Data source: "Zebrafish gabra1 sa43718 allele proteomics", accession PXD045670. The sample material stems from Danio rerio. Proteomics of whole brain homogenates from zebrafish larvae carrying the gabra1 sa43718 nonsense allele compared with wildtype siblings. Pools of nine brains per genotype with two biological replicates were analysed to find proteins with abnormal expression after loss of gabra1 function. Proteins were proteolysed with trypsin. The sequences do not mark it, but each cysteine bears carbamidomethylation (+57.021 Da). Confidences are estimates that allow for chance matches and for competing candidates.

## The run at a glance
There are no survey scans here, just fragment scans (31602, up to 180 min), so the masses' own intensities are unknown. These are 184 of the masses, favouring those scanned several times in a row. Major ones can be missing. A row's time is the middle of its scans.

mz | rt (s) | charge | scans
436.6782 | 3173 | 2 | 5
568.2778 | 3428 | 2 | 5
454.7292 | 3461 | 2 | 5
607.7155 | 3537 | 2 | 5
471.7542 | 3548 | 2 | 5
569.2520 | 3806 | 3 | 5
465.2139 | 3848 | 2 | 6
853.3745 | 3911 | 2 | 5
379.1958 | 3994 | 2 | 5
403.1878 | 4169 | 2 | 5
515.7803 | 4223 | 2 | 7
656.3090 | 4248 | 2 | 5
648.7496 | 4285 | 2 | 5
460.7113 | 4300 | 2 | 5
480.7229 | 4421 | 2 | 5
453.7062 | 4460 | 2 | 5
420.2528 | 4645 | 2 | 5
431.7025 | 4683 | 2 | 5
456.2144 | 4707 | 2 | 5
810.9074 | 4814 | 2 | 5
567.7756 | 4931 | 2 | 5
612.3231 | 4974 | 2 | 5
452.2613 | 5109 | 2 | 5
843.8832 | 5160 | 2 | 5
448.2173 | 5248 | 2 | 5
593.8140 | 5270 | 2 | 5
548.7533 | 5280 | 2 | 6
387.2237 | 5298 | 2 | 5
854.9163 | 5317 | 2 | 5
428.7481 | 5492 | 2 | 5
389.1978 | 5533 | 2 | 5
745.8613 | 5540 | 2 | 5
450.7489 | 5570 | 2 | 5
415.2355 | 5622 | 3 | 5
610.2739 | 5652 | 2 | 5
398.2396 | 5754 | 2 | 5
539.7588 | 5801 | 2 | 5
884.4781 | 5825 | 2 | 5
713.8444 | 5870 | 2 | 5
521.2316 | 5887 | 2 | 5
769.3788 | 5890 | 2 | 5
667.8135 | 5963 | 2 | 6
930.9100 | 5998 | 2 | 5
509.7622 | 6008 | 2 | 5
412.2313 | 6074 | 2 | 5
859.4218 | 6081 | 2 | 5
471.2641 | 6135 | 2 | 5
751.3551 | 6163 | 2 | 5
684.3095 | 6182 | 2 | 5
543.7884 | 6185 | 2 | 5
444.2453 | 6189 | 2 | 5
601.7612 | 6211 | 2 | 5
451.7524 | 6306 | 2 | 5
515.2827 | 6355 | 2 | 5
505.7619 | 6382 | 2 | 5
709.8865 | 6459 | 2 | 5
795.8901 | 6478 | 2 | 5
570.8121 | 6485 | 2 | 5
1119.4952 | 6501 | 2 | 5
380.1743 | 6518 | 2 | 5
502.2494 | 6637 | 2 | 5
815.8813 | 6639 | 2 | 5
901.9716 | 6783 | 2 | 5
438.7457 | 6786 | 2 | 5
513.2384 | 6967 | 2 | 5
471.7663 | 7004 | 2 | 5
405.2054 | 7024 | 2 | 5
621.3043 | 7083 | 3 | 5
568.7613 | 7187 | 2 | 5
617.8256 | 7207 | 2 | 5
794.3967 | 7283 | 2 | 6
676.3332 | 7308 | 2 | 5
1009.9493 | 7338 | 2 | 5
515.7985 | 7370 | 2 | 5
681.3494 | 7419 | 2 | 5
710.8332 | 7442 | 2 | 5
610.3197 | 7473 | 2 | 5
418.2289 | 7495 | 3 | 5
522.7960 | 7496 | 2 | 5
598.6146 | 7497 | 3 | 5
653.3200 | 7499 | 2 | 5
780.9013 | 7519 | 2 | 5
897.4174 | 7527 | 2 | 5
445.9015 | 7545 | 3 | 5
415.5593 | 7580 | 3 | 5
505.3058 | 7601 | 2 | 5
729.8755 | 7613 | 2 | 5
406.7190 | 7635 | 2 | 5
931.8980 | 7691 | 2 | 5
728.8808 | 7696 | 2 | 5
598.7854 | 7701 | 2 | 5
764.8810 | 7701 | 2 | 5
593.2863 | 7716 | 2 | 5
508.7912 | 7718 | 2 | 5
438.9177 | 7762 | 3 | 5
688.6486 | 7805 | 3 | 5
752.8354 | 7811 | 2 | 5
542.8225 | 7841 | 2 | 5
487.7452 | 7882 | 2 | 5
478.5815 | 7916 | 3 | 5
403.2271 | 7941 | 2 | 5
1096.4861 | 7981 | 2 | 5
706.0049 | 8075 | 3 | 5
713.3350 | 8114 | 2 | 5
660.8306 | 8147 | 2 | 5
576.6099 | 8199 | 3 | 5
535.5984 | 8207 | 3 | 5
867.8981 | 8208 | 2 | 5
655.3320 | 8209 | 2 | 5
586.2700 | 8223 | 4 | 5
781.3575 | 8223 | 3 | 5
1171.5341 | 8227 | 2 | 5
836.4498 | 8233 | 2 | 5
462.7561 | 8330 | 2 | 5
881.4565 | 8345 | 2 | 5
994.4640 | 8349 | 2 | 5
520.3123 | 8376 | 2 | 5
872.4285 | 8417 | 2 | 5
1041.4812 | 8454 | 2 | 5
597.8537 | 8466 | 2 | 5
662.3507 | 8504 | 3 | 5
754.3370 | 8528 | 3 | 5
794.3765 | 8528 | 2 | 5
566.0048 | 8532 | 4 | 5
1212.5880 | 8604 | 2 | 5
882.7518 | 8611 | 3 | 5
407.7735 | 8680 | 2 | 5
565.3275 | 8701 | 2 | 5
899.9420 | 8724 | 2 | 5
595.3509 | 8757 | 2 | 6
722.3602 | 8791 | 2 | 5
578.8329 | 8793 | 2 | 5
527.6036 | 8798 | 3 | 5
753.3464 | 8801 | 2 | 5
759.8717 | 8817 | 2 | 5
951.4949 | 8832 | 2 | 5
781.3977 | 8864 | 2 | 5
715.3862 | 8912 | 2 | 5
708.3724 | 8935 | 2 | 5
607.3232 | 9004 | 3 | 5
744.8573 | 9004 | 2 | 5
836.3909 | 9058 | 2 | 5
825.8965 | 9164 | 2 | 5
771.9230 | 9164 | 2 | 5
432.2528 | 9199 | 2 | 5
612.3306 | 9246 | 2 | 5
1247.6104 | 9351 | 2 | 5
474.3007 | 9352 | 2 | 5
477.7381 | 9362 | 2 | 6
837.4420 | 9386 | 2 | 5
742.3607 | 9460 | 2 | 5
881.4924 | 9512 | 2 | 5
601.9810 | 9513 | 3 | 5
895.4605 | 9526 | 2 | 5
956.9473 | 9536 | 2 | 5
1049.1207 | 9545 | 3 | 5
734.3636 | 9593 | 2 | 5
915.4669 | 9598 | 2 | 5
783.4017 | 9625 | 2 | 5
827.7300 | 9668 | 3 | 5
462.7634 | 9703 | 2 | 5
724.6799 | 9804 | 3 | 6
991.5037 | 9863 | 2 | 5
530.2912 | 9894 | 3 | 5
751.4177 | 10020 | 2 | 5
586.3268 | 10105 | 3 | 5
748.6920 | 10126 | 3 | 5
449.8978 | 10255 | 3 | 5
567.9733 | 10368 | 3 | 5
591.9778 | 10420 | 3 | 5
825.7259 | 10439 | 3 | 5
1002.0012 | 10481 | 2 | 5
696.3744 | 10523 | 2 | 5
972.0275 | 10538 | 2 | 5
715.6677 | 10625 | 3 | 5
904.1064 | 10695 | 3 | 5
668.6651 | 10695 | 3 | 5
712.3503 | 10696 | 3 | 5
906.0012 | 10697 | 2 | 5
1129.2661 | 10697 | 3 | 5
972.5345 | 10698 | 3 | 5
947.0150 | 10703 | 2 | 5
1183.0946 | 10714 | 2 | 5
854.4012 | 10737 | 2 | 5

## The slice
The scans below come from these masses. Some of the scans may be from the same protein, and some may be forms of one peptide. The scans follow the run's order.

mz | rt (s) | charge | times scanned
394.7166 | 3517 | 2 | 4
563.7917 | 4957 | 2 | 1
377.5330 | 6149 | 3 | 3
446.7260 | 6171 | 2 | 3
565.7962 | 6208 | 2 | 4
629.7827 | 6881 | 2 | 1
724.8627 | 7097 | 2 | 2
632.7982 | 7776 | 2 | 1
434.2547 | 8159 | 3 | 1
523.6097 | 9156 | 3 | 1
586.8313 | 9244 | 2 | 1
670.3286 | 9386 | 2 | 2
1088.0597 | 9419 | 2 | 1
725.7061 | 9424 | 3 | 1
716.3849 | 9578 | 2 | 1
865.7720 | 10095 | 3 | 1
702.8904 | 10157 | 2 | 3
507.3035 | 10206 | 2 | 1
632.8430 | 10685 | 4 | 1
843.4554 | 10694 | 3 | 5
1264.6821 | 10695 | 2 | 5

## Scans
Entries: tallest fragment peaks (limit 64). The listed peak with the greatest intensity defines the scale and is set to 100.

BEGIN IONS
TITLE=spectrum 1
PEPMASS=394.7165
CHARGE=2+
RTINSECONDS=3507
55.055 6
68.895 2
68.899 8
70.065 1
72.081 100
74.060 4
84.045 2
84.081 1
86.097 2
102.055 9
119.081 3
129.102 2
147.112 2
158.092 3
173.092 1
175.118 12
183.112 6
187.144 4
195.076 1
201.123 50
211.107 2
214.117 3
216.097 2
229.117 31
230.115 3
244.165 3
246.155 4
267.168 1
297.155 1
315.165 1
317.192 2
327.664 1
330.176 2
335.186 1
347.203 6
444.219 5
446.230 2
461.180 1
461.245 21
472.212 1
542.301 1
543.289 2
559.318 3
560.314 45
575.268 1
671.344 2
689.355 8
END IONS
Ranked matches: {"VEVNTAR": "99%"}
Protein: Guanine nucleotide-binding protein subunit gamma (gngt2b, E7F1F5)
Assigned peaks: {"72.081": "Imm-V", "74.060": "Imm-T", "84.045": "Imm-E-H2O", "102.055": "Imm-E", "158.092": "y1-NH3", "173.092": "int TA", "175.118": "y1", "201.123": "a2", "211.107": "b2-H2O", "214.117": "int VN", "216.097": "int NT", "229.117": "b2", "246.155": "y2", "297.155": "int VNT-H2O", "315.165": "int VNT", "330.176": "y3-NH3", "347.203": "y3", "444.219": "y4-NH3", "461.245": "y4", "542.301": "y5-H2O", "543.289": "y5-NH3", "560.314": "y5", "671.344": "y6-H2O", "689.355": "y6"}

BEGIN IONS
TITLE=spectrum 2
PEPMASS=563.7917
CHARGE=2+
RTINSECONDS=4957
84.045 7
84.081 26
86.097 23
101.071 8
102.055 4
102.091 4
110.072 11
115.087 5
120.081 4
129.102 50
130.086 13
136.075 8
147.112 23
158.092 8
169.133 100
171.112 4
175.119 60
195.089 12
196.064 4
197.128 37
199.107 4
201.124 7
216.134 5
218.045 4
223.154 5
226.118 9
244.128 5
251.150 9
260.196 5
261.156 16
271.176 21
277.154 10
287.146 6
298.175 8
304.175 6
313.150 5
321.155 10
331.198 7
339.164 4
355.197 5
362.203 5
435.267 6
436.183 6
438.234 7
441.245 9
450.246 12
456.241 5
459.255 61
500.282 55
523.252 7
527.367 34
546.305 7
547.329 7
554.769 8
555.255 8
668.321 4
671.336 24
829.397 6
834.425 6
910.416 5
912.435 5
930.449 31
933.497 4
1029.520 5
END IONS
Ranked matches: {"PVTGTPDPTNK": "99%"}
Protein: Myozenin-1b isoform X1 (myoz1b, A0AC58GV91)
Assigned peaks: {"84.081": "Imm-K-NH3", "129.102": "y1-H2O", "130.086": "y1-NH3", "147.112": "y1", "169.133": "a2", "171.112": "int TP-CO", "197.128": "b2", "199.107": "int TP", "201.124": "int VT", "244.128": "y2-NH3", "261.156": "y2", "298.175": "b3", "313.150": "int PTN", "355.197": "b4", "362.203": "y3", "438.234": "b5-H2O", "441.245": "y4-H2O", "456.241": "b5", "459.255": "y4", "668.321": "b7", "671.336": "y6", "829.397": "y8", "912.435": "y9-H2O", "930.449": "y9", "1029.520": "y10"}

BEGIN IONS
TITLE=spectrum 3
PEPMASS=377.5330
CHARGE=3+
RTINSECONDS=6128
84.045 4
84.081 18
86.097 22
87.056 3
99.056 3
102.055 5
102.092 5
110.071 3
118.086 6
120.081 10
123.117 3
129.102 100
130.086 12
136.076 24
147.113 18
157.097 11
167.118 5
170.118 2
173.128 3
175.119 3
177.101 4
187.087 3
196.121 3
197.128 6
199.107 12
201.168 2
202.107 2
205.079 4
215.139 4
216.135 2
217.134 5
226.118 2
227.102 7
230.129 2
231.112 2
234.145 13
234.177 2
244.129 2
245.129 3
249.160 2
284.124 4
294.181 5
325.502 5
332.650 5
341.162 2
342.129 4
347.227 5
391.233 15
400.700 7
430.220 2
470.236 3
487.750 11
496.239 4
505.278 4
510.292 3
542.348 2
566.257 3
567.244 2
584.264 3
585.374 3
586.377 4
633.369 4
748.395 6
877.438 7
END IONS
Ranked matches: {"GVPEDKNPFK": "99%"}
Protein: Guanine nucleotide-binding protein subunit gamma (gngt2b, E7F1F5)
Assigned peaks: {"84.045": "Imm-E-H2O", "84.081": "Imm-K-NH3", "87.056": "Imm-N", "102.055": "Imm-E", "120.081": "Imm-F", "129.102": "a2", "130.086": "y1-NH3", "147.113": "y1", "157.097": "b2", "196.121": "y3^2", "197.128": "int VP", "199.107": "int PE-CO", "216.135": "int DK-CO", "217.134": "int PF-CO", "227.102": "int PE", "244.129": "int DK", "245.129": "int PF", "294.181": "y2", "325.502": "y8^3", "342.129": "int PED", "391.233": "y3", "430.220": "y7-H2O^2", "487.750": "y8^2", "505.278": "y4", "584.264": "int PEDKN", "633.369": "y5", "748.395": "y6", "877.438": "y7"}

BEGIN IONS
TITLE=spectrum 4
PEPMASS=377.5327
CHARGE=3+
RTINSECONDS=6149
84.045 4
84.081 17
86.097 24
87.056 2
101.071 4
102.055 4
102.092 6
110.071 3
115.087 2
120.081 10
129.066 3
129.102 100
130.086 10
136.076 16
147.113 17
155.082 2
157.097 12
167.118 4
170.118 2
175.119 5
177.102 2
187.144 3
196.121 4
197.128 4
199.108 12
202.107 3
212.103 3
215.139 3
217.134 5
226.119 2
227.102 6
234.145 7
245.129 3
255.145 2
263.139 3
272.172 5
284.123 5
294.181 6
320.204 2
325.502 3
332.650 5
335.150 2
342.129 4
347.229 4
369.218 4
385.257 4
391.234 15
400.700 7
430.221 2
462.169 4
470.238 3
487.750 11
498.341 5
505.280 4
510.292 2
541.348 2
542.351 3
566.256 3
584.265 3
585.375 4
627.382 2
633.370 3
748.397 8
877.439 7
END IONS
The same precursor as scan 3 and at about the same time. Recurring here: that scan's y3, y3^2, y4, y5, y6, y7, y8^2 and y8^3.
Ranked matches: {"GVPEDKNPFK": "99%"}
Protein: Guanine nucleotide-binding protein subunit gamma (gngt2b, E7F1F5)
Assigned peaks: {"84.045": "Imm-E-H2O", "84.081": "Imm-K-NH3", "87.056": "Imm-N", "102.055": "Imm-E", "120.081": "Imm-F", "129.102": "a2", "130.086": "y1-NH3", "147.113": "y1", "157.097": "b2", "196.121": "y3^2", "197.128": "int VP", "199.108": "int PE-CO", "212.103": "int NP", "217.134": "int PF-CO", "227.102": "int PE", "245.129": "int PF", "294.181": "y2", "325.502": "y8^3", "342.129": "int PED", "391.234": "y3", "430.221": "y7-H2O^2", "487.750": "y8^2", "505.280": "y4", "584.265": "int PEDKN", "633.370": "y5", "748.397": "y6", "877.439": "y7"}

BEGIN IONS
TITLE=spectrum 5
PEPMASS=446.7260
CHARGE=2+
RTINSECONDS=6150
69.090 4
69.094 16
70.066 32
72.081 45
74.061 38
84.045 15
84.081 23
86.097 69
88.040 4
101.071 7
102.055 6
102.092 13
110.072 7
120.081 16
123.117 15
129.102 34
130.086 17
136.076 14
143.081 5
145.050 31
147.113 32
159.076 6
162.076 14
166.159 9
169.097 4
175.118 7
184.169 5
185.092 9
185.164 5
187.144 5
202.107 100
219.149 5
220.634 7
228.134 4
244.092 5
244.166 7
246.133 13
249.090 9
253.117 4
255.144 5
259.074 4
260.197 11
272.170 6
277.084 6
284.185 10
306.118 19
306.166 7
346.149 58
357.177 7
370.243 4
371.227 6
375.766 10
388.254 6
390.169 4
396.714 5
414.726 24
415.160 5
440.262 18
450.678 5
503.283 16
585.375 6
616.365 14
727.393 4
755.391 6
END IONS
Ranked matches: {"M[+15.9949]ELDQLK": "99%"}
Protein: Guanine nucleotide-binding protein subunit gamma (gngt2b, E7F1F5)
Assigned peaks: {"84.045": "Imm-E-H2O", "84.081": "Imm-K-NH3", "86.097": "Imm-L/I", "88.040": "Imm-D", "101.071": "Imm-Q", "102.055": "Imm-E", "129.102": "y1-H2O", "130.086": "y1-NH3", "147.113": "y1", "249.090": "a2", "259.074": "b2-H2O", "260.197": "y2", "277.084": "b2", "357.177": "int LDQ", "370.243": "y3-H2O", "371.227": "y3-NH3", "388.254": "y3", "390.169": "b3", "414.726": "parent-CH4SO^2", "503.283": "y4", "616.365": "y5", "727.393": "y6-H2O"}

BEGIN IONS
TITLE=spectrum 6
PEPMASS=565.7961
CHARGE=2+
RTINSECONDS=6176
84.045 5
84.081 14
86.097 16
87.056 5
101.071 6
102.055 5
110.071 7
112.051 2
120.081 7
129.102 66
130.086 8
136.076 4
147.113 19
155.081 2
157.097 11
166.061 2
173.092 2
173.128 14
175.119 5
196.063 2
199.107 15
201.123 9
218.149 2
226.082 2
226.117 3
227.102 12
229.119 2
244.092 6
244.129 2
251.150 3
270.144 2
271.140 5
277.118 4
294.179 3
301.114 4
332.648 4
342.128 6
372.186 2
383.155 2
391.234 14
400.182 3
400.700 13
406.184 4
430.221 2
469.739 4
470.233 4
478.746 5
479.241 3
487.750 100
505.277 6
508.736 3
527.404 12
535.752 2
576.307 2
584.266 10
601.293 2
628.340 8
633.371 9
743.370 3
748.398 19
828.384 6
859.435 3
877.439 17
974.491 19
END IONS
Same neutral mass as scan 3, in a different charge state. Shared peaks include that scan's y1, y2, y3, y4, y5, y6, y7 and y8^2.
Ranked matches: {"GVPEDKNPFK": "99%"}
Protein: Guanine nucleotide-binding protein subunit gamma (gngt2b, E7F1F5)
Assigned peaks: {"84.045": "Imm-E-H2O", "84.081": "Imm-K-NH3", "87.056": "Imm-N", "102.055": "Imm-E", "120.081": "Imm-F", "129.102": "a2", "130.086": "y1-NH3", "147.113": "y1", "157.097": "b2", "199.107": "int PE-CO", "227.102": "int PE", "244.129": "int DK", "294.179": "y2", "342.128": "int PED", "391.234": "y3", "430.221": "y7-H2O^2", "478.746": "y8-H2O^2", "479.241": "y8-NH3^2", "487.750": "y8^2", "505.277": "y4", "584.266": "int PEDKN", "633.371": "y5", "748.398": "y6", "859.435": "y7-H2O", "877.439": "y7", "974.491": "y8"}

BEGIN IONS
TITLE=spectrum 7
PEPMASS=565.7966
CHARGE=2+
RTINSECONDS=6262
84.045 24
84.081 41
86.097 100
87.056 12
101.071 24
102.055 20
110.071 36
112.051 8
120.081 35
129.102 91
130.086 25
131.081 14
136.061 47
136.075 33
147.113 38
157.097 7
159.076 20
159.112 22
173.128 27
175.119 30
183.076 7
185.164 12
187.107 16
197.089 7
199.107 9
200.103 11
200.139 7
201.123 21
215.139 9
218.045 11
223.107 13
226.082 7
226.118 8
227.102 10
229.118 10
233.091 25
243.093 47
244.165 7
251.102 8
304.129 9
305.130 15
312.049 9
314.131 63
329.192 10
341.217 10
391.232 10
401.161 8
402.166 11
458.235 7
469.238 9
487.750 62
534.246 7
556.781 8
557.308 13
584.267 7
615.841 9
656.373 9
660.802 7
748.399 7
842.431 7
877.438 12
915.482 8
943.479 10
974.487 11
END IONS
The same precursor as scan 6. Recurring here: scan 6's b2, y1, y3, y6, y7, y8 and y8^2.
Ranked matches: {"GVPEDKNPFK": "99%"}
Protein: Guanine nucleotide-binding protein subunit gamma (gngt2b, E7F1F5)
Assigned peaks: {"84.045": "Imm-E-H2O", "84.081": "Imm-K-NH3", "87.056": "Imm-N", "102.055": "Imm-E", "120.081": "Imm-F", "129.102": "a2", "130.086": "y1-NH3", "147.113": "y1", "157.097": "b2", "391.232": "y3", "487.750": "y8^2", "584.267": "int PEDKN", "748.399": "y6", "877.438": "y7", "974.487": "y8"}

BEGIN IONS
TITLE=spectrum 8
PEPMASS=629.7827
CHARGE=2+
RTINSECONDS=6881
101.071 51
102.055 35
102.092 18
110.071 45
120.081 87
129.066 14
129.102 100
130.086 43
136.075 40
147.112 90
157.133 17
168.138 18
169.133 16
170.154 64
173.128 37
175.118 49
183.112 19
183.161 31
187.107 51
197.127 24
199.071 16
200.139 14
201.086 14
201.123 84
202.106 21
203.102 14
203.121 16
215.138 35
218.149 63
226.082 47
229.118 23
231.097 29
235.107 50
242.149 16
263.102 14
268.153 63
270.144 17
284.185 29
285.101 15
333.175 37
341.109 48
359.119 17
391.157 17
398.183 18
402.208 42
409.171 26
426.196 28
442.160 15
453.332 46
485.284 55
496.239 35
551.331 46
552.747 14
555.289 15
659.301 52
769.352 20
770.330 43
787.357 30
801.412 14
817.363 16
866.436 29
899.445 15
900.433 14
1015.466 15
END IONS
Ranked matches: {"ENDIQYYDAK": "99%"}
Protein: Voltage-dependent calcium channel subunit alpha-2/delta-2a precursor (cacna2d2a, A0AB40E7N5)
Assigned peaks: {"101.071": "Imm-Q", "102.055": "a1", "129.102": "y1-H2O", "130.086": "y1-NH3", "136.075": "Imm-Y", "147.112": "y1", "200.139": "y2-H2O", "201.123": "y2-NH3", "218.149": "y2", "226.082": "b2-H2O", "333.175": "y3", "341.109": "b3-H2O", "359.119": "b3", "442.160": "int YYD", "496.239": "y4", "659.301": "y5", "769.352": "y6-H2O", "770.330": "y6-NH3", "787.357": "y6", "1015.466": "y8"}

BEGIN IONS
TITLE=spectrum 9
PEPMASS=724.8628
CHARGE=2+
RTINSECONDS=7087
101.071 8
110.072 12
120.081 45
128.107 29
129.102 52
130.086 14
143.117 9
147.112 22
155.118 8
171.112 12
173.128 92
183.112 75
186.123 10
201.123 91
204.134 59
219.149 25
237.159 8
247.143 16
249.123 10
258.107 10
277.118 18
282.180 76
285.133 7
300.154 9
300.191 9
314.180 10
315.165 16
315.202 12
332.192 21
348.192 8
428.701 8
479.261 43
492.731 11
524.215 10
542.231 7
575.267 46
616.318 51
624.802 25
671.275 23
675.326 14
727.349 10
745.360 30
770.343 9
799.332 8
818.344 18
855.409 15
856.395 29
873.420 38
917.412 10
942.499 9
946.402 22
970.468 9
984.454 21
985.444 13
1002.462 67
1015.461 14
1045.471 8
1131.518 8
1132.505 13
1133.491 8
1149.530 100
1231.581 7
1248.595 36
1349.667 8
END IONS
Ranked matches: {"VTVFEQEHFQGK": "99%"}
Protein: Crystallin, beta A1, like 1 (cryba1l1, A0A8M1N5I8)
Assigned peaks: {"101.071": "Imm-Q", "110.072": "Imm-H", "120.081": "Imm-F", "129.102": "y1-H2O", "130.086": "y1-NH3", "147.112": "y1", "173.128": "a2", "183.112": "b2-H2O", "186.123": "y2-H2O", "201.123": "b2", "204.134": "y2", "219.149": "int VF-CO", "247.143": "int VF", "249.123": "int FE-CO", "258.107": "int EQ", "277.118": "int FE", "282.180": "b3-H2O", "285.133": "int HF", "300.191": "b3", "314.180": "y3-H2O", "315.165": "y3-NH3", "332.192": "y3", "348.192": "int TVF", "428.701": "y7-NH3^2", "479.261": "y4", "492.731": "y8-H2O^2", "542.231": "int QEHF", "575.267": "y9^2", "616.318": "y5", "624.802": "y10^2", "675.326": "y11^2", "727.349": "y6-H2O", "745.360": "y6", "855.409": "y7-H2O", "856.395": "y7-NH3", "873.420": "y7", "970.468": "b8", "984.454": "y8-H2O", "1002.462": "y8", "1131.518": "y9-H2O", "1132.505": "y9-NH3", "1149.530": "y9", "1231.581": "y10-NH3", "1248.595": "y10"}

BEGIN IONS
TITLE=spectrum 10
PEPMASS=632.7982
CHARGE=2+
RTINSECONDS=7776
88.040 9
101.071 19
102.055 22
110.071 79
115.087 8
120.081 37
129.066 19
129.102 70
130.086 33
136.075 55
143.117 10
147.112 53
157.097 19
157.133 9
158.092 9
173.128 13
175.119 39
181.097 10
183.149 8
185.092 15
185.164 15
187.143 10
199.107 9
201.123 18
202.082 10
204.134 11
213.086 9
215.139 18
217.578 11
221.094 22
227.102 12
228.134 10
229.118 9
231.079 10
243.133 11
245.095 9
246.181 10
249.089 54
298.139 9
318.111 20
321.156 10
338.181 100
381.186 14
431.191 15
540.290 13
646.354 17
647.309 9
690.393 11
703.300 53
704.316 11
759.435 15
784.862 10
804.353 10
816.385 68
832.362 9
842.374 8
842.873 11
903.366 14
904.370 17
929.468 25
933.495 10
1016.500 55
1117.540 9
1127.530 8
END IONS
Ranked matches: {"M[+15.9949]TSIIYSDYR": "99%"}
Protein: Golgi apparatus protein 1 (glg1a, A0A8M1PU45)
Assigned peaks: {"88.040": "Imm-D", "136.075": "Imm-Y", "158.092": "y1-NH3", "173.128": "int SI-CO", "175.119": "y1", "185.092": "b2-CH4SO", "201.123": "int SI", "221.094": "a2", "231.079": "b2-H2O", "249.089": "b2", "318.111": "b3-H2O", "321.156": "y2-NH3", "338.181": "y2", "431.191": "b4-H2O", "703.300": "y5", "816.385": "y6", "929.468": "y7", "1016.500": "y8", "1117.540": "y9"}

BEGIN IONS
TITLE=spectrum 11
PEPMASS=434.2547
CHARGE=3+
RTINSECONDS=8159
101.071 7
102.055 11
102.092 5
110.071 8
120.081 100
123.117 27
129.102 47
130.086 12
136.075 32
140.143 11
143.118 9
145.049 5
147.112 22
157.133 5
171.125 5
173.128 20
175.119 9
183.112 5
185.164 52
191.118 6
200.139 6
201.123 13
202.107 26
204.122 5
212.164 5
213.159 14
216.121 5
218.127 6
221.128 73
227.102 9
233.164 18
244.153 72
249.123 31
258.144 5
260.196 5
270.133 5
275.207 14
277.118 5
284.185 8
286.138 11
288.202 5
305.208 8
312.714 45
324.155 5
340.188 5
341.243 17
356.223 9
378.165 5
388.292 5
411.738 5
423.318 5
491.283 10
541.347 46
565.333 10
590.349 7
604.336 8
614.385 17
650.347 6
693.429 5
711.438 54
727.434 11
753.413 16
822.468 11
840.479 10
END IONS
Ranked matches: {"LVTFEPPEIKK": "99%"}
Protein: Myozenin-1b isoform X1 (myoz1b, A0AC58GV91)
Assigned peaks: {"102.055": "Imm-E", "120.081": "Imm-F", "129.102": "y1-H2O", "130.086": "y1-NH3", "147.112": "y1", "185.164": "a2", "213.159": "b2", "275.207": "y2", "324.155": "int EPP", "340.188": "int PEI", "356.223": "y6^2", "378.165": "int TFE", "388.292": "y3", "411.738": "y7-H2O^2", "565.333": "int PPEIK", "614.385": "y5", "693.429": "y6-H2O", "711.438": "y6", "822.468": "y7-H2O", "840.479": "y7"}

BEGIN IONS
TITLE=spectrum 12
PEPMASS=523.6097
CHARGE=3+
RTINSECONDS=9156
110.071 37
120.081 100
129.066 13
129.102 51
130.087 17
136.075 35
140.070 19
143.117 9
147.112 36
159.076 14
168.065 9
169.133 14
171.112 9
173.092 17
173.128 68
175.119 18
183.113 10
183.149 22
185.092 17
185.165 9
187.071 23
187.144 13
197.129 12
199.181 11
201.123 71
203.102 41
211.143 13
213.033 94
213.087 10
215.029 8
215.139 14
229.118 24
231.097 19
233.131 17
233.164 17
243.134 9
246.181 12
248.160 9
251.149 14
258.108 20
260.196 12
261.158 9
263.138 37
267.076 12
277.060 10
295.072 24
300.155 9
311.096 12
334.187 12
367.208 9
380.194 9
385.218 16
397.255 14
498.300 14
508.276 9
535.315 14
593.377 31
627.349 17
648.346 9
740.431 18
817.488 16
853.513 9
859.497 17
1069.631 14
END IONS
Ranked matches: {"TEAGELDLLEIHTK": "99%"}
Protein: Histone lysine demethylase PHF8 (phf8, P0CH95)
Assigned peaks: {"110.071": "Imm-H", "129.102": "y1-H2O", "130.087": "y1-NH3", "147.112": "y1", "203.102": "a2", "213.087": "b2-H2O", "231.097": "b2", "248.160": "y2", "367.208": "y3-H2O", "385.218": "y3", "498.300": "y4", "627.349": "y5", "740.431": "y6", "853.513": "y7"}

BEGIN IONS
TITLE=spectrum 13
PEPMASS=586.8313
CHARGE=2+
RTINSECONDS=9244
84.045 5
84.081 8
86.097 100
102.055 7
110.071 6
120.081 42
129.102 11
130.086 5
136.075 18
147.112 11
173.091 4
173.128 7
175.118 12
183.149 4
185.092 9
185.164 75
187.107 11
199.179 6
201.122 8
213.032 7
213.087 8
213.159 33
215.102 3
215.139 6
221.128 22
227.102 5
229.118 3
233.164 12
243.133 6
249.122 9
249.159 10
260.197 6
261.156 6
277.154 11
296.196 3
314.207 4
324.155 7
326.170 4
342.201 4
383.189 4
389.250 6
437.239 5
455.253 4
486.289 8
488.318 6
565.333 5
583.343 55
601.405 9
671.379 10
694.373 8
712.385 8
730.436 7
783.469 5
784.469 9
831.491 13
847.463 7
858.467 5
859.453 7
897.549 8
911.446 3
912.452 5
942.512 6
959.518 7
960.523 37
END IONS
Against scan 11, the neutral mass is about 128.09 Da lighter. Recurring here: scan 11's b2 and y1. Shifted by that mass: scan 11's y3 to 260.197 (y2 here), y5 to 486.289 (y4 here), y6 to 583.343 (y5 here), y7 to 712.385 (y6 here).
Ranked matches: {"LVTFEPPEIK": "99%"}
Protein: Myozenin-1b isoform X1 (myoz1b, A0AC58GV91)
Assigned peaks: {"84.045": "Imm-E-H2O", "84.081": "Imm-K-NH3", "86.097": "Imm-L/I", "102.055": "Imm-E", "120.081": "Imm-F", "129.102": "y1-H2O", "130.086": "y1-NH3", "147.112": "y1", "173.128": "int VT-CO", "185.164": "a2", "201.122": "int VT", "213.159": "b2", "215.139": "int EI-CO", "221.128": "int TF-CO", "227.102": "int EP", "243.133": "int EI", "249.122": "int TF", "260.197": "y2", "296.196": "b3-H2O", "314.207": "b3", "324.155": "int EPP", "437.239": "int PPEI", "486.289": "y4", "565.333": "y5-H2O", "583.343": "y5", "694.373": "y6-H2O", "712.385": "y6", "859.453": "y7"}
Apparently also in the isolation window: VLETELVTLR [z=2] - y1 175.118, b3 342.201, y3 389.250, y4 488.318, y5 601.405, y7 831.491

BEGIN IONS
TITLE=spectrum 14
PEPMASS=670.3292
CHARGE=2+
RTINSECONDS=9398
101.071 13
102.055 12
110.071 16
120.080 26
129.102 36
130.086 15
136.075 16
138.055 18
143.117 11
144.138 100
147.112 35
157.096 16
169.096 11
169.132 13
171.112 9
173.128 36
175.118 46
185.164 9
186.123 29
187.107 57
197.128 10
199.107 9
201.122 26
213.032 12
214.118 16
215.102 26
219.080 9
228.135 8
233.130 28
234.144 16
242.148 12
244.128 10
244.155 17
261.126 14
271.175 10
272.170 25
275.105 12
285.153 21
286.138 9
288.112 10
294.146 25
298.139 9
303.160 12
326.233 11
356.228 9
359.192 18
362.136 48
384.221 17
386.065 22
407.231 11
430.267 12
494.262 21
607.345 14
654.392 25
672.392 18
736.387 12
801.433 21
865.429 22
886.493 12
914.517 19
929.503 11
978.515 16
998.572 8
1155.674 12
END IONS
Ranked matches: {"DVM[+15.9949]LEELSLM[+15.9949]K": "99%"}
Protein: Myozenin-1b isoform X1 (myoz1b, A0AC58GV91)
Assigned peaks: {"102.055": "Imm-E", "129.102": "y1-H2O", "130.086": "y1-NH3", "147.112": "y1", "187.107": "a2", "215.102": "b2", "294.146": "y2", "298.139": "b3-CH4SO", "362.136": "b3", "407.231": "y3", "430.267": "y4-CH4SO", "494.262": "y4", "607.345": "y5", "672.392": "y6-CH4SO", "736.387": "y6", "801.433": "y7-CH4SO", "865.429": "y7", "914.517": "y8-CH4SO", "978.515": "y8"}

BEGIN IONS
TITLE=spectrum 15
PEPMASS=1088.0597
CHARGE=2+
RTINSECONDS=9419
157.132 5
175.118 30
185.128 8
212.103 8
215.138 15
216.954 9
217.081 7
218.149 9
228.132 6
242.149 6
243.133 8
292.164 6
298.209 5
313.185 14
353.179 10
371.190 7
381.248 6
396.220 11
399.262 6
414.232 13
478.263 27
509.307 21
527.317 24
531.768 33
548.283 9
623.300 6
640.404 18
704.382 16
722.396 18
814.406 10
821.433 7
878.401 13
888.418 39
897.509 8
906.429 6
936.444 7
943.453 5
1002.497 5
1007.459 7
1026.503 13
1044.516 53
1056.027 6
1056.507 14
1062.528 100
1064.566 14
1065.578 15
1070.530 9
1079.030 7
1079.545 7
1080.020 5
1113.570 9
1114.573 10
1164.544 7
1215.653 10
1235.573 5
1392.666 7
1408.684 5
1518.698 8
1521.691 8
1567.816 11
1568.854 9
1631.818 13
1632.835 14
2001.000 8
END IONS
Ranked matches: {"ALQTLIQETDPGADYRIDR": "99%"}
Protein: Golgi apparatus protein 1 (glg1a, A0A8M1PU45)
Assigned peaks: {"157.132": "a2", "175.118": "y1", "185.128": "b2", "215.138": "int TL", "217.081": "int TD", "242.149": "int LQ", "313.185": "b3", "353.179": "int IQE-H2O", "371.190": "int IQE", "396.220": "b4-H2O", "414.232": "b4", "509.307": "b5-H2O", "527.317": "b5", "531.768": "y9^2", "548.283": "int DYRI", "640.404": "b6", "704.382": "y5-H2O", "722.396": "y5", "897.509": "b8", "1044.516": "y9-H2O", "1062.528": "y9", "1079.545": "parent-NH3^2", "1113.570": "b10", "1114.573": "b10 isotope", "2001.000": "b18"}

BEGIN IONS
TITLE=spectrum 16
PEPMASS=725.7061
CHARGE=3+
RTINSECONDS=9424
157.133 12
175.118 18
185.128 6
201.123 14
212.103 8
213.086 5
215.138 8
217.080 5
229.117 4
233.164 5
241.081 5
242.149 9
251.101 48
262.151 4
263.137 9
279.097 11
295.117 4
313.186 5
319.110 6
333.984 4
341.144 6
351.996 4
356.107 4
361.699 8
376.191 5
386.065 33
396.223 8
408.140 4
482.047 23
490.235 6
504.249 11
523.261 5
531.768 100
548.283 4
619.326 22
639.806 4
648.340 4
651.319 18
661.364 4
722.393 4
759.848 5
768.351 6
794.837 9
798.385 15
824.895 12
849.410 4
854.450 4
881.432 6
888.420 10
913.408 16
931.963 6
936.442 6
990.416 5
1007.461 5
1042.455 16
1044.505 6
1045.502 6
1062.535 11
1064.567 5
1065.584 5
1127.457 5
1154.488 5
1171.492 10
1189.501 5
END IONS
Same neutral mass as scan 15, in a different charge state and at about the same time. Shared peaks include scan 15's b2, b3, y1, y5, y9 and y9^2.
Ranked matches: {"ALQTLIQETDPGADYRIDR": "99%"}
Protein: Golgi apparatus protein 1 (glg1a, A0A8M1PU45)
Assigned peaks: {"157.133": "a2", "175.118": "y1", "185.128": "b2", "313.186": "b3", "341.144": "int DPGA", "361.699": "y5^2", "396.223": "b4-H2O", "531.768": "y9^2", "548.283": "int DYRI", "639.806": "y11^2", "722.393": "y5", "759.848": "y13-NH3^2", "768.351": "y13^2", "824.895": "y14^2", "881.432": "y15^2", "931.963": "y16^2", "1045.502": "y9-NH3", "1062.535": "y9"}

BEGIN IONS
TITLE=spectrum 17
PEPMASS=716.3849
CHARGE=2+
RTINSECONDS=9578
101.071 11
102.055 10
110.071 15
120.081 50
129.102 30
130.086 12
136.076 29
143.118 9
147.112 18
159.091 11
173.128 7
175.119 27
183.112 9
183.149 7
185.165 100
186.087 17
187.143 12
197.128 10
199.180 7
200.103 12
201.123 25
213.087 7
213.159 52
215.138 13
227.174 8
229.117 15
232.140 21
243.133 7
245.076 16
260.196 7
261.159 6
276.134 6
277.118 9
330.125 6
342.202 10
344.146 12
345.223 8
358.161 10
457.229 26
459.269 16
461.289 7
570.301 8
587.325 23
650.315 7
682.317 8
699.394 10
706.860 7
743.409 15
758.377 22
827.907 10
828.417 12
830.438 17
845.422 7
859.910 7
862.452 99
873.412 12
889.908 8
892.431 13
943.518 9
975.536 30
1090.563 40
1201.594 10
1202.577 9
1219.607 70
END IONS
Ranked matches: {"LVEDIFQQNIGR": "99%"}
Protein: Histone lysine demethylase PHF8 (phf8, P0CH95)
Assigned peaks: {"101.071": "Imm-Q", "102.055": "Imm-E", "120.081": "Imm-F", "175.119": "y1", "185.165": "a2", "201.123": "int VE-CO", "213.159": "b2", "229.117": "int VE", "232.140": "y2", "245.076": "int ED", "261.159": "int IF", "276.134": "int FQ", "342.202": "b3", "344.146": "int VED", "345.223": "y3", "358.161": "int EDI", "457.229": "b4", "459.269": "y4", "570.301": "y5-NH3", "587.325": "y5", "828.417": "b7-NH3", "845.422": "y7-NH3", "862.452": "y7", "975.536": "y8", "1090.563": "y9", "1201.594": "y10-H2O", "1202.577": "y10-NH3", "1219.607": "y10"}

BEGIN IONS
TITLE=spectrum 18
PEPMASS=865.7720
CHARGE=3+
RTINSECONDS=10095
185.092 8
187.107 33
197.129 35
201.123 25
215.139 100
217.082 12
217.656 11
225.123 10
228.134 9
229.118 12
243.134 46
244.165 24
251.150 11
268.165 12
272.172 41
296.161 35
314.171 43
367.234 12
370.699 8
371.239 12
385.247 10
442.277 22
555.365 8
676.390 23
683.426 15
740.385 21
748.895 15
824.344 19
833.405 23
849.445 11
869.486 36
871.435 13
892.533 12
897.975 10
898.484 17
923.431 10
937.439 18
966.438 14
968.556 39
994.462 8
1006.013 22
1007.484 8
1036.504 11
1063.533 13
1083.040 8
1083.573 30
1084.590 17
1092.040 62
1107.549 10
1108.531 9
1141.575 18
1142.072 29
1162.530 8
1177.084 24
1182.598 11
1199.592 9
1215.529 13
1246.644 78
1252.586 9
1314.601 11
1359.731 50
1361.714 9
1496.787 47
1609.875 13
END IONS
Ranked matches: {"EIAVGDSEGQIHIYDVGEQIAVPR": "99%"}
Protein: Dynein, cytoplasmic 1, intermediate chain 2a (dync1i2a, E7F6H7)
Assigned peaks: {"197.129": "int VP", "215.139": "a2", "217.082": "int SE", "225.123": "b2-H2O", "228.134": "int AVG", "243.134": "b2", "251.150": "int IH", "268.165": "int AVP", "272.172": "y2", "296.161": "b3-H2O", "314.171": "b3", "371.239": "y3", "442.277": "y4", "555.365": "y5", "683.426": "y6", "740.385": "y13-NH3^2", "748.895": "y13^2", "869.486": "y8", "897.975": "y16^2", "898.484": "y16^2 isotope", "968.556": "y9", "1006.013": "y18^2", "1063.533": "y19^2", "1083.040": "y20-H2O^2", "1083.573": "y10", "1092.040": "y20^2", "1141.575": "y21^2", "1142.072": "y21^2 isotope", "1177.084": "y22^2", "1246.644": "y11", "1359.731": "y12", "1496.787": "y13", "1609.875": "y14"}

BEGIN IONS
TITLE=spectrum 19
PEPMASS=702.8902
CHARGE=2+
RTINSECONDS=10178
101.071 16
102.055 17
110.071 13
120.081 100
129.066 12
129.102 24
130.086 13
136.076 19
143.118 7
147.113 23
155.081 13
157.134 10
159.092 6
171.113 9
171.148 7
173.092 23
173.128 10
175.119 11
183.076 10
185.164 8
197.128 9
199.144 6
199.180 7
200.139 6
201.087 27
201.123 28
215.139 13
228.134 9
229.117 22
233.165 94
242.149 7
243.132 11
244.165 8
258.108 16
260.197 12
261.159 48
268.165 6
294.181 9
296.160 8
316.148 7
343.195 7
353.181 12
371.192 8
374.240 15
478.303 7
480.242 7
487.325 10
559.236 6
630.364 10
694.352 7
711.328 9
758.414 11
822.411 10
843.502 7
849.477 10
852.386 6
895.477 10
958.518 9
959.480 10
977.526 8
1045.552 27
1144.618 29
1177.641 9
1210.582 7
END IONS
Ranked matches: {"FIVSDENLLNLK": "99%"}
Protein: Myozenin-1b isoform X1 (myoz1b, A0AC58GV91)
Assigned peaks: {"102.055": "Imm-E", "120.081": "Imm-F", "129.102": "y1-H2O", "130.086": "y1-NH3", "147.113": "y1", "200.139": "int NL-CO", "228.134": "int NL", "233.165": "a2", "260.197": "y2", "261.159": "b2", "374.240": "y3", "487.325": "y4", "958.518": "y8", "1045.552": "y9", "1144.618": "y10"}

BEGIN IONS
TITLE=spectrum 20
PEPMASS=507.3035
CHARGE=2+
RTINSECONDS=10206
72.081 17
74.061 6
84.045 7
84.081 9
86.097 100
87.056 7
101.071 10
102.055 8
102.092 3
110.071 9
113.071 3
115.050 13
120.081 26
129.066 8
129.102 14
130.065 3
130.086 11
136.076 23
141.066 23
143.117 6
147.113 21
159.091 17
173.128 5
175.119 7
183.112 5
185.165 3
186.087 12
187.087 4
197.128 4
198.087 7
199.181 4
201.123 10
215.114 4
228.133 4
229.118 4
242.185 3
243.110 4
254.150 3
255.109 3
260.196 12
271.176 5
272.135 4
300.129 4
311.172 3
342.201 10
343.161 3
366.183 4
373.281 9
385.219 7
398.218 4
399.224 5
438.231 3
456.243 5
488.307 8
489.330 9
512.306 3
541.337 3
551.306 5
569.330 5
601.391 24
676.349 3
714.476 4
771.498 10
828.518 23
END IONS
Ranked matches: {"GGAGGILDLLK": "99%"}
Protein: Histone lysine demethylase PHF8 (phf8, P0CH95)
Assigned peaks: {"84.081": "Imm-K-NH3", "86.097": "Imm-L/I", "87.056": "a2", "101.071": "int GA-CO", "115.050": "b2", "129.066": "int GA", "129.102": "y1-H2O", "130.086": "y1-NH3", "147.113": "y1", "186.087": "b3", "201.123": "int LD-CO", "215.114": "a4", "228.133": "int GGI", "229.118": "int LD", "242.185": "y2-H2O", "243.110": "b4", "260.196": "y2", "272.135": "a5", "300.129": "b5", "342.201": "int ILD", "373.281": "y3", "399.224": "int GILD", "488.307": "y4", "601.391": "y5", "714.476": "y6", "771.498": "y7", "828.518": "y8"}

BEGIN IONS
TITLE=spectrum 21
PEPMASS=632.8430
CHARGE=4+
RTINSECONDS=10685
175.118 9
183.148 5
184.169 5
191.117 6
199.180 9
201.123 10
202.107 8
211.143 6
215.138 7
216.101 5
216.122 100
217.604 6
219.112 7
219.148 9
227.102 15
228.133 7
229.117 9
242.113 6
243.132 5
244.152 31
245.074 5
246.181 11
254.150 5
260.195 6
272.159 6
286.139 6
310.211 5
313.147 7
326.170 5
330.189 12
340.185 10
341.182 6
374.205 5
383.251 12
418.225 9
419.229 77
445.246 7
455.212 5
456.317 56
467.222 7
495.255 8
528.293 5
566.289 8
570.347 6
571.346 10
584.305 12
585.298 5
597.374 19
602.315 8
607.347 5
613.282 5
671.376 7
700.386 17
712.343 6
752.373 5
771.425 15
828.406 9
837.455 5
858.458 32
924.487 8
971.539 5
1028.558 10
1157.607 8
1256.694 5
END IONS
Ranked matches: {"TAVSATAPEIIAFVEGLSAEDPLVK": "99%"}
Protein: Guanine nucleotide-binding protein subunit gamma (gngt2b, E7F1F5)
Assigned peaks: {"246.181": "y2", "254.150": "b3-H2O", "272.159": "b3", "286.139": "int VEG", "310.211": "int PLV", "326.170": "int DPL", "340.185": "int PEI", "341.182": "b4-H2O", "455.212": "int EDPL", "456.317": "y4", "571.346": "y5", "584.305": "b7-H2O", "602.315": "b7", "671.376": "int PEIIAF", "700.386": "y6", "771.425": "y7", "828.406": "b9", "858.458": "y8", "971.539": "y9", "1028.558": "y10", "1157.607": "y11"}

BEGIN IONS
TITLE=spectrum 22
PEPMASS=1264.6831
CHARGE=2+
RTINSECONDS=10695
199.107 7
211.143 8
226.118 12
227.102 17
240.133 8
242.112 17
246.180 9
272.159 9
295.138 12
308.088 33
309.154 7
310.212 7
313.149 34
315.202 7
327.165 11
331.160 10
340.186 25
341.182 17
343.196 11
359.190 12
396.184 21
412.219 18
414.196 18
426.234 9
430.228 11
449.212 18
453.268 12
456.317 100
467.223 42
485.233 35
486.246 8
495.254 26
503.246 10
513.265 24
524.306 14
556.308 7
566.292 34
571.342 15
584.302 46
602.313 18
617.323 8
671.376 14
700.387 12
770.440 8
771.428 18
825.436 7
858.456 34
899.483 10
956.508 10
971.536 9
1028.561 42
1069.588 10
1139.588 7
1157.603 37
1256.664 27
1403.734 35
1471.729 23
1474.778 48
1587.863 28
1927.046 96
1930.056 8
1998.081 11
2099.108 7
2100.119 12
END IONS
Same neutral mass as scan 21, in a different charge state and at about the same time. Shared peaks include scan 21's y4, y5, y6, y7, y8, y9, y10 and y11.
Ranked matches: {"TAVSATAPEIIAFVEGLSAEDPLVK": "99%"}
Protein: Guanine nucleotide-binding protein subunit gamma (gngt2b, E7F1F5)
Assigned peaks: {"199.107": "int PE-CO", "211.143": "int PL", "227.102": "int PE", "246.180": "y2", "272.159": "b3", "310.212": "int PLV", "331.160": "int SATA", "340.186": "int PEI", "341.182": "b4-H2O", "359.190": "b4", "412.219": "b5-H2O", "430.228": "b5", "453.268": "int PEII", "456.317": "y4", "513.265": "b6-H2O", "524.306": "int PEIIA", "571.342": "y5", "584.302": "b7-H2O", "602.313": "b7", "671.376": "int PEIIAF", "700.387": "y6", "771.428": "y7", "858.456": "y8", "971.536": "y9", "1028.561": "y10", "1139.588": "y11-H2O", "1157.603": "y11", "1256.664": "y12", "1403.734": "y13", "1474.778": "y14", "1587.863": "y15", "1927.046": "y18", "1998.081": "y19", "2099.108": "y20", "2100.119": "y20 isotope"}

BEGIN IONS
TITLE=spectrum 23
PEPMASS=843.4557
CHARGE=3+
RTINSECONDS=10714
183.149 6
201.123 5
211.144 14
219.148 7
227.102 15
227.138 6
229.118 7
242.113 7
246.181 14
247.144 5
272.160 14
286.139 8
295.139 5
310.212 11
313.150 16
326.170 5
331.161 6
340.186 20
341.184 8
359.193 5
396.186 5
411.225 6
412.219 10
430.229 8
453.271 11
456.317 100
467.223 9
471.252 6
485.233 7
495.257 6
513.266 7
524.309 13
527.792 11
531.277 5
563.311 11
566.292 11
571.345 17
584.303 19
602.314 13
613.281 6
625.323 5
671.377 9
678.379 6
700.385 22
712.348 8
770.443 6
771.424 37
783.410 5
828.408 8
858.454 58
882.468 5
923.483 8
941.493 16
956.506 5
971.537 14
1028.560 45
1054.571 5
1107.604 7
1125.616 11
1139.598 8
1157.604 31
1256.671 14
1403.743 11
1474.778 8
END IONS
Same neutral mass as scan 21, in a different charge state and at about the same time. Recurring here: scan 21's y4, y5, y6, y7, y8, y9, y10 and y11.
Ranked matches: {"TAVSATAPEIIAFVEGLSAEDPLVK": "99%"}
Protein: Guanine nucleotide-binding protein subunit gamma (gngt2b, E7F1F5)
Assigned peaks: {"183.149": "int PL-CO", "201.123": "int LS", "211.144": "int PL", "219.148": "int FV-CO", "227.102": "int PE", "229.118": "int VE", "246.181": "y2", "247.144": "int FV", "272.160": "b3", "286.139": "int VEG", "310.212": "int PLV", "326.170": "int DPL", "331.161": "int SATA", "340.186": "int PEI", "341.184": "b4-H2O", "359.193": "b4", "411.225": "int APEI", "412.219": "b5-H2O", "430.229": "b5", "453.271": "int PEII", "456.317": "y4", "513.266": "b6-H2O", "524.309": "int PEIIA", "531.277": "b6", "571.345": "y5", "584.303": "b7-H2O", "602.314": "b7", "671.377": "int PEIIAF", "700.385": "y6", "771.424": "y7", "828.408": "b9", "858.454": "y8", "923.483": "b10-H2O", "941.493": "b10", "971.537": "y9", "1028.560": "y10", "1054.571": "b11", "1107.604": "b12-H2O", "1125.616": "b12", "1139.598": "y11-H2O", "1157.604": "y11", "1256.671": "y12", "1403.743": "y13", "1474.778": "y14"}

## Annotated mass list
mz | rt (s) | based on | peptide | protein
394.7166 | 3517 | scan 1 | VEVNTAR | gngt2b
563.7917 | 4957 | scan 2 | PVTGTPDPTNK | myoz1b
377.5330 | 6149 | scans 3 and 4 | GVPEDKNPFK | gngt2b
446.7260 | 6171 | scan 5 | M[+15.9949]ELDQLK | gngt2b
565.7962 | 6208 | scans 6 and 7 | GVPEDKNPFK | gngt2b
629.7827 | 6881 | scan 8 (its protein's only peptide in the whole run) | ENDIQYYDAK | cacna2d2a (rests on one peptide)
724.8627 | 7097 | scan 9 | VTVFEQEHFQGK | cryba1l1
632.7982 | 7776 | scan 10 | M[+15.9949]TSIIYSDYR | glg1a
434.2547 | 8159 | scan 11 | LVTFEPPEIKK | myoz1b
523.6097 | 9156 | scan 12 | TEAGELDLLEIHTK | phf8
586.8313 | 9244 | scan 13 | LVTFEPPEIK | myoz1b
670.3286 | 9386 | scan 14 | DVM[+15.9949]LEELSLM[+15.9949]K | myoz1b
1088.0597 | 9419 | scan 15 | ALQTLIQETDPGADYRIDR | glg1a
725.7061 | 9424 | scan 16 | ALQTLIQETDPGADYRIDR | glg1a
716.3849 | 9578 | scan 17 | LVEDIFQQNIGR | phf8
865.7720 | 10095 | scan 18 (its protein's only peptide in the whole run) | EIAVGDSEGQIHIYDVGEQIAVPR | dync1i2a (rests on one peptide)
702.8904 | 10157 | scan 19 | FIVSDENLLNLK | myoz1b
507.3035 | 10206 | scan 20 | GGAGGILDLLK | phf8
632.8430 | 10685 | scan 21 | TAVSATAPEIIAFVEGLSAEDPLVK | gngt2b
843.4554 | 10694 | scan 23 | TAVSATAPEIIAFVEGLSAEDPLVK | gngt2b
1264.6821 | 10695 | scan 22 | TAVSATAPEIIAFVEGLSAEDPLVK | gngt2b

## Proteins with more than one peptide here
- Scans 1, 3, 4, 5, 6, 7, 21, 22 and 23: 4 peptides of Guanine nucleotide-binding protein subunit gamma (gngt2b, E7F1F5). These scans cover residues 13-61 of its 69 residues.
- Scans 2, 11, 13, 14 and 19: 5 peptides of Myozenin-1b isoform X1 (myoz1b, A0AC58GV91). These scans cover residues 2-12, 53-63, 80-91 and 188-198 of its 251 residues.
- Scans 10, 15 and 16: 2 peptides of Golgi apparatus protein 1 (glg1a, A0A8M1PU45). These scans cover residues 188-197 and 453-471 of its 1149 residues.
- Scans 12, 17 and 20: 3 peptides of Histone lysine demethylase PHF8 (phf8, P0CH95). These scans cover residues 443-454, 518-531 and 679-689 of its 1032 residues.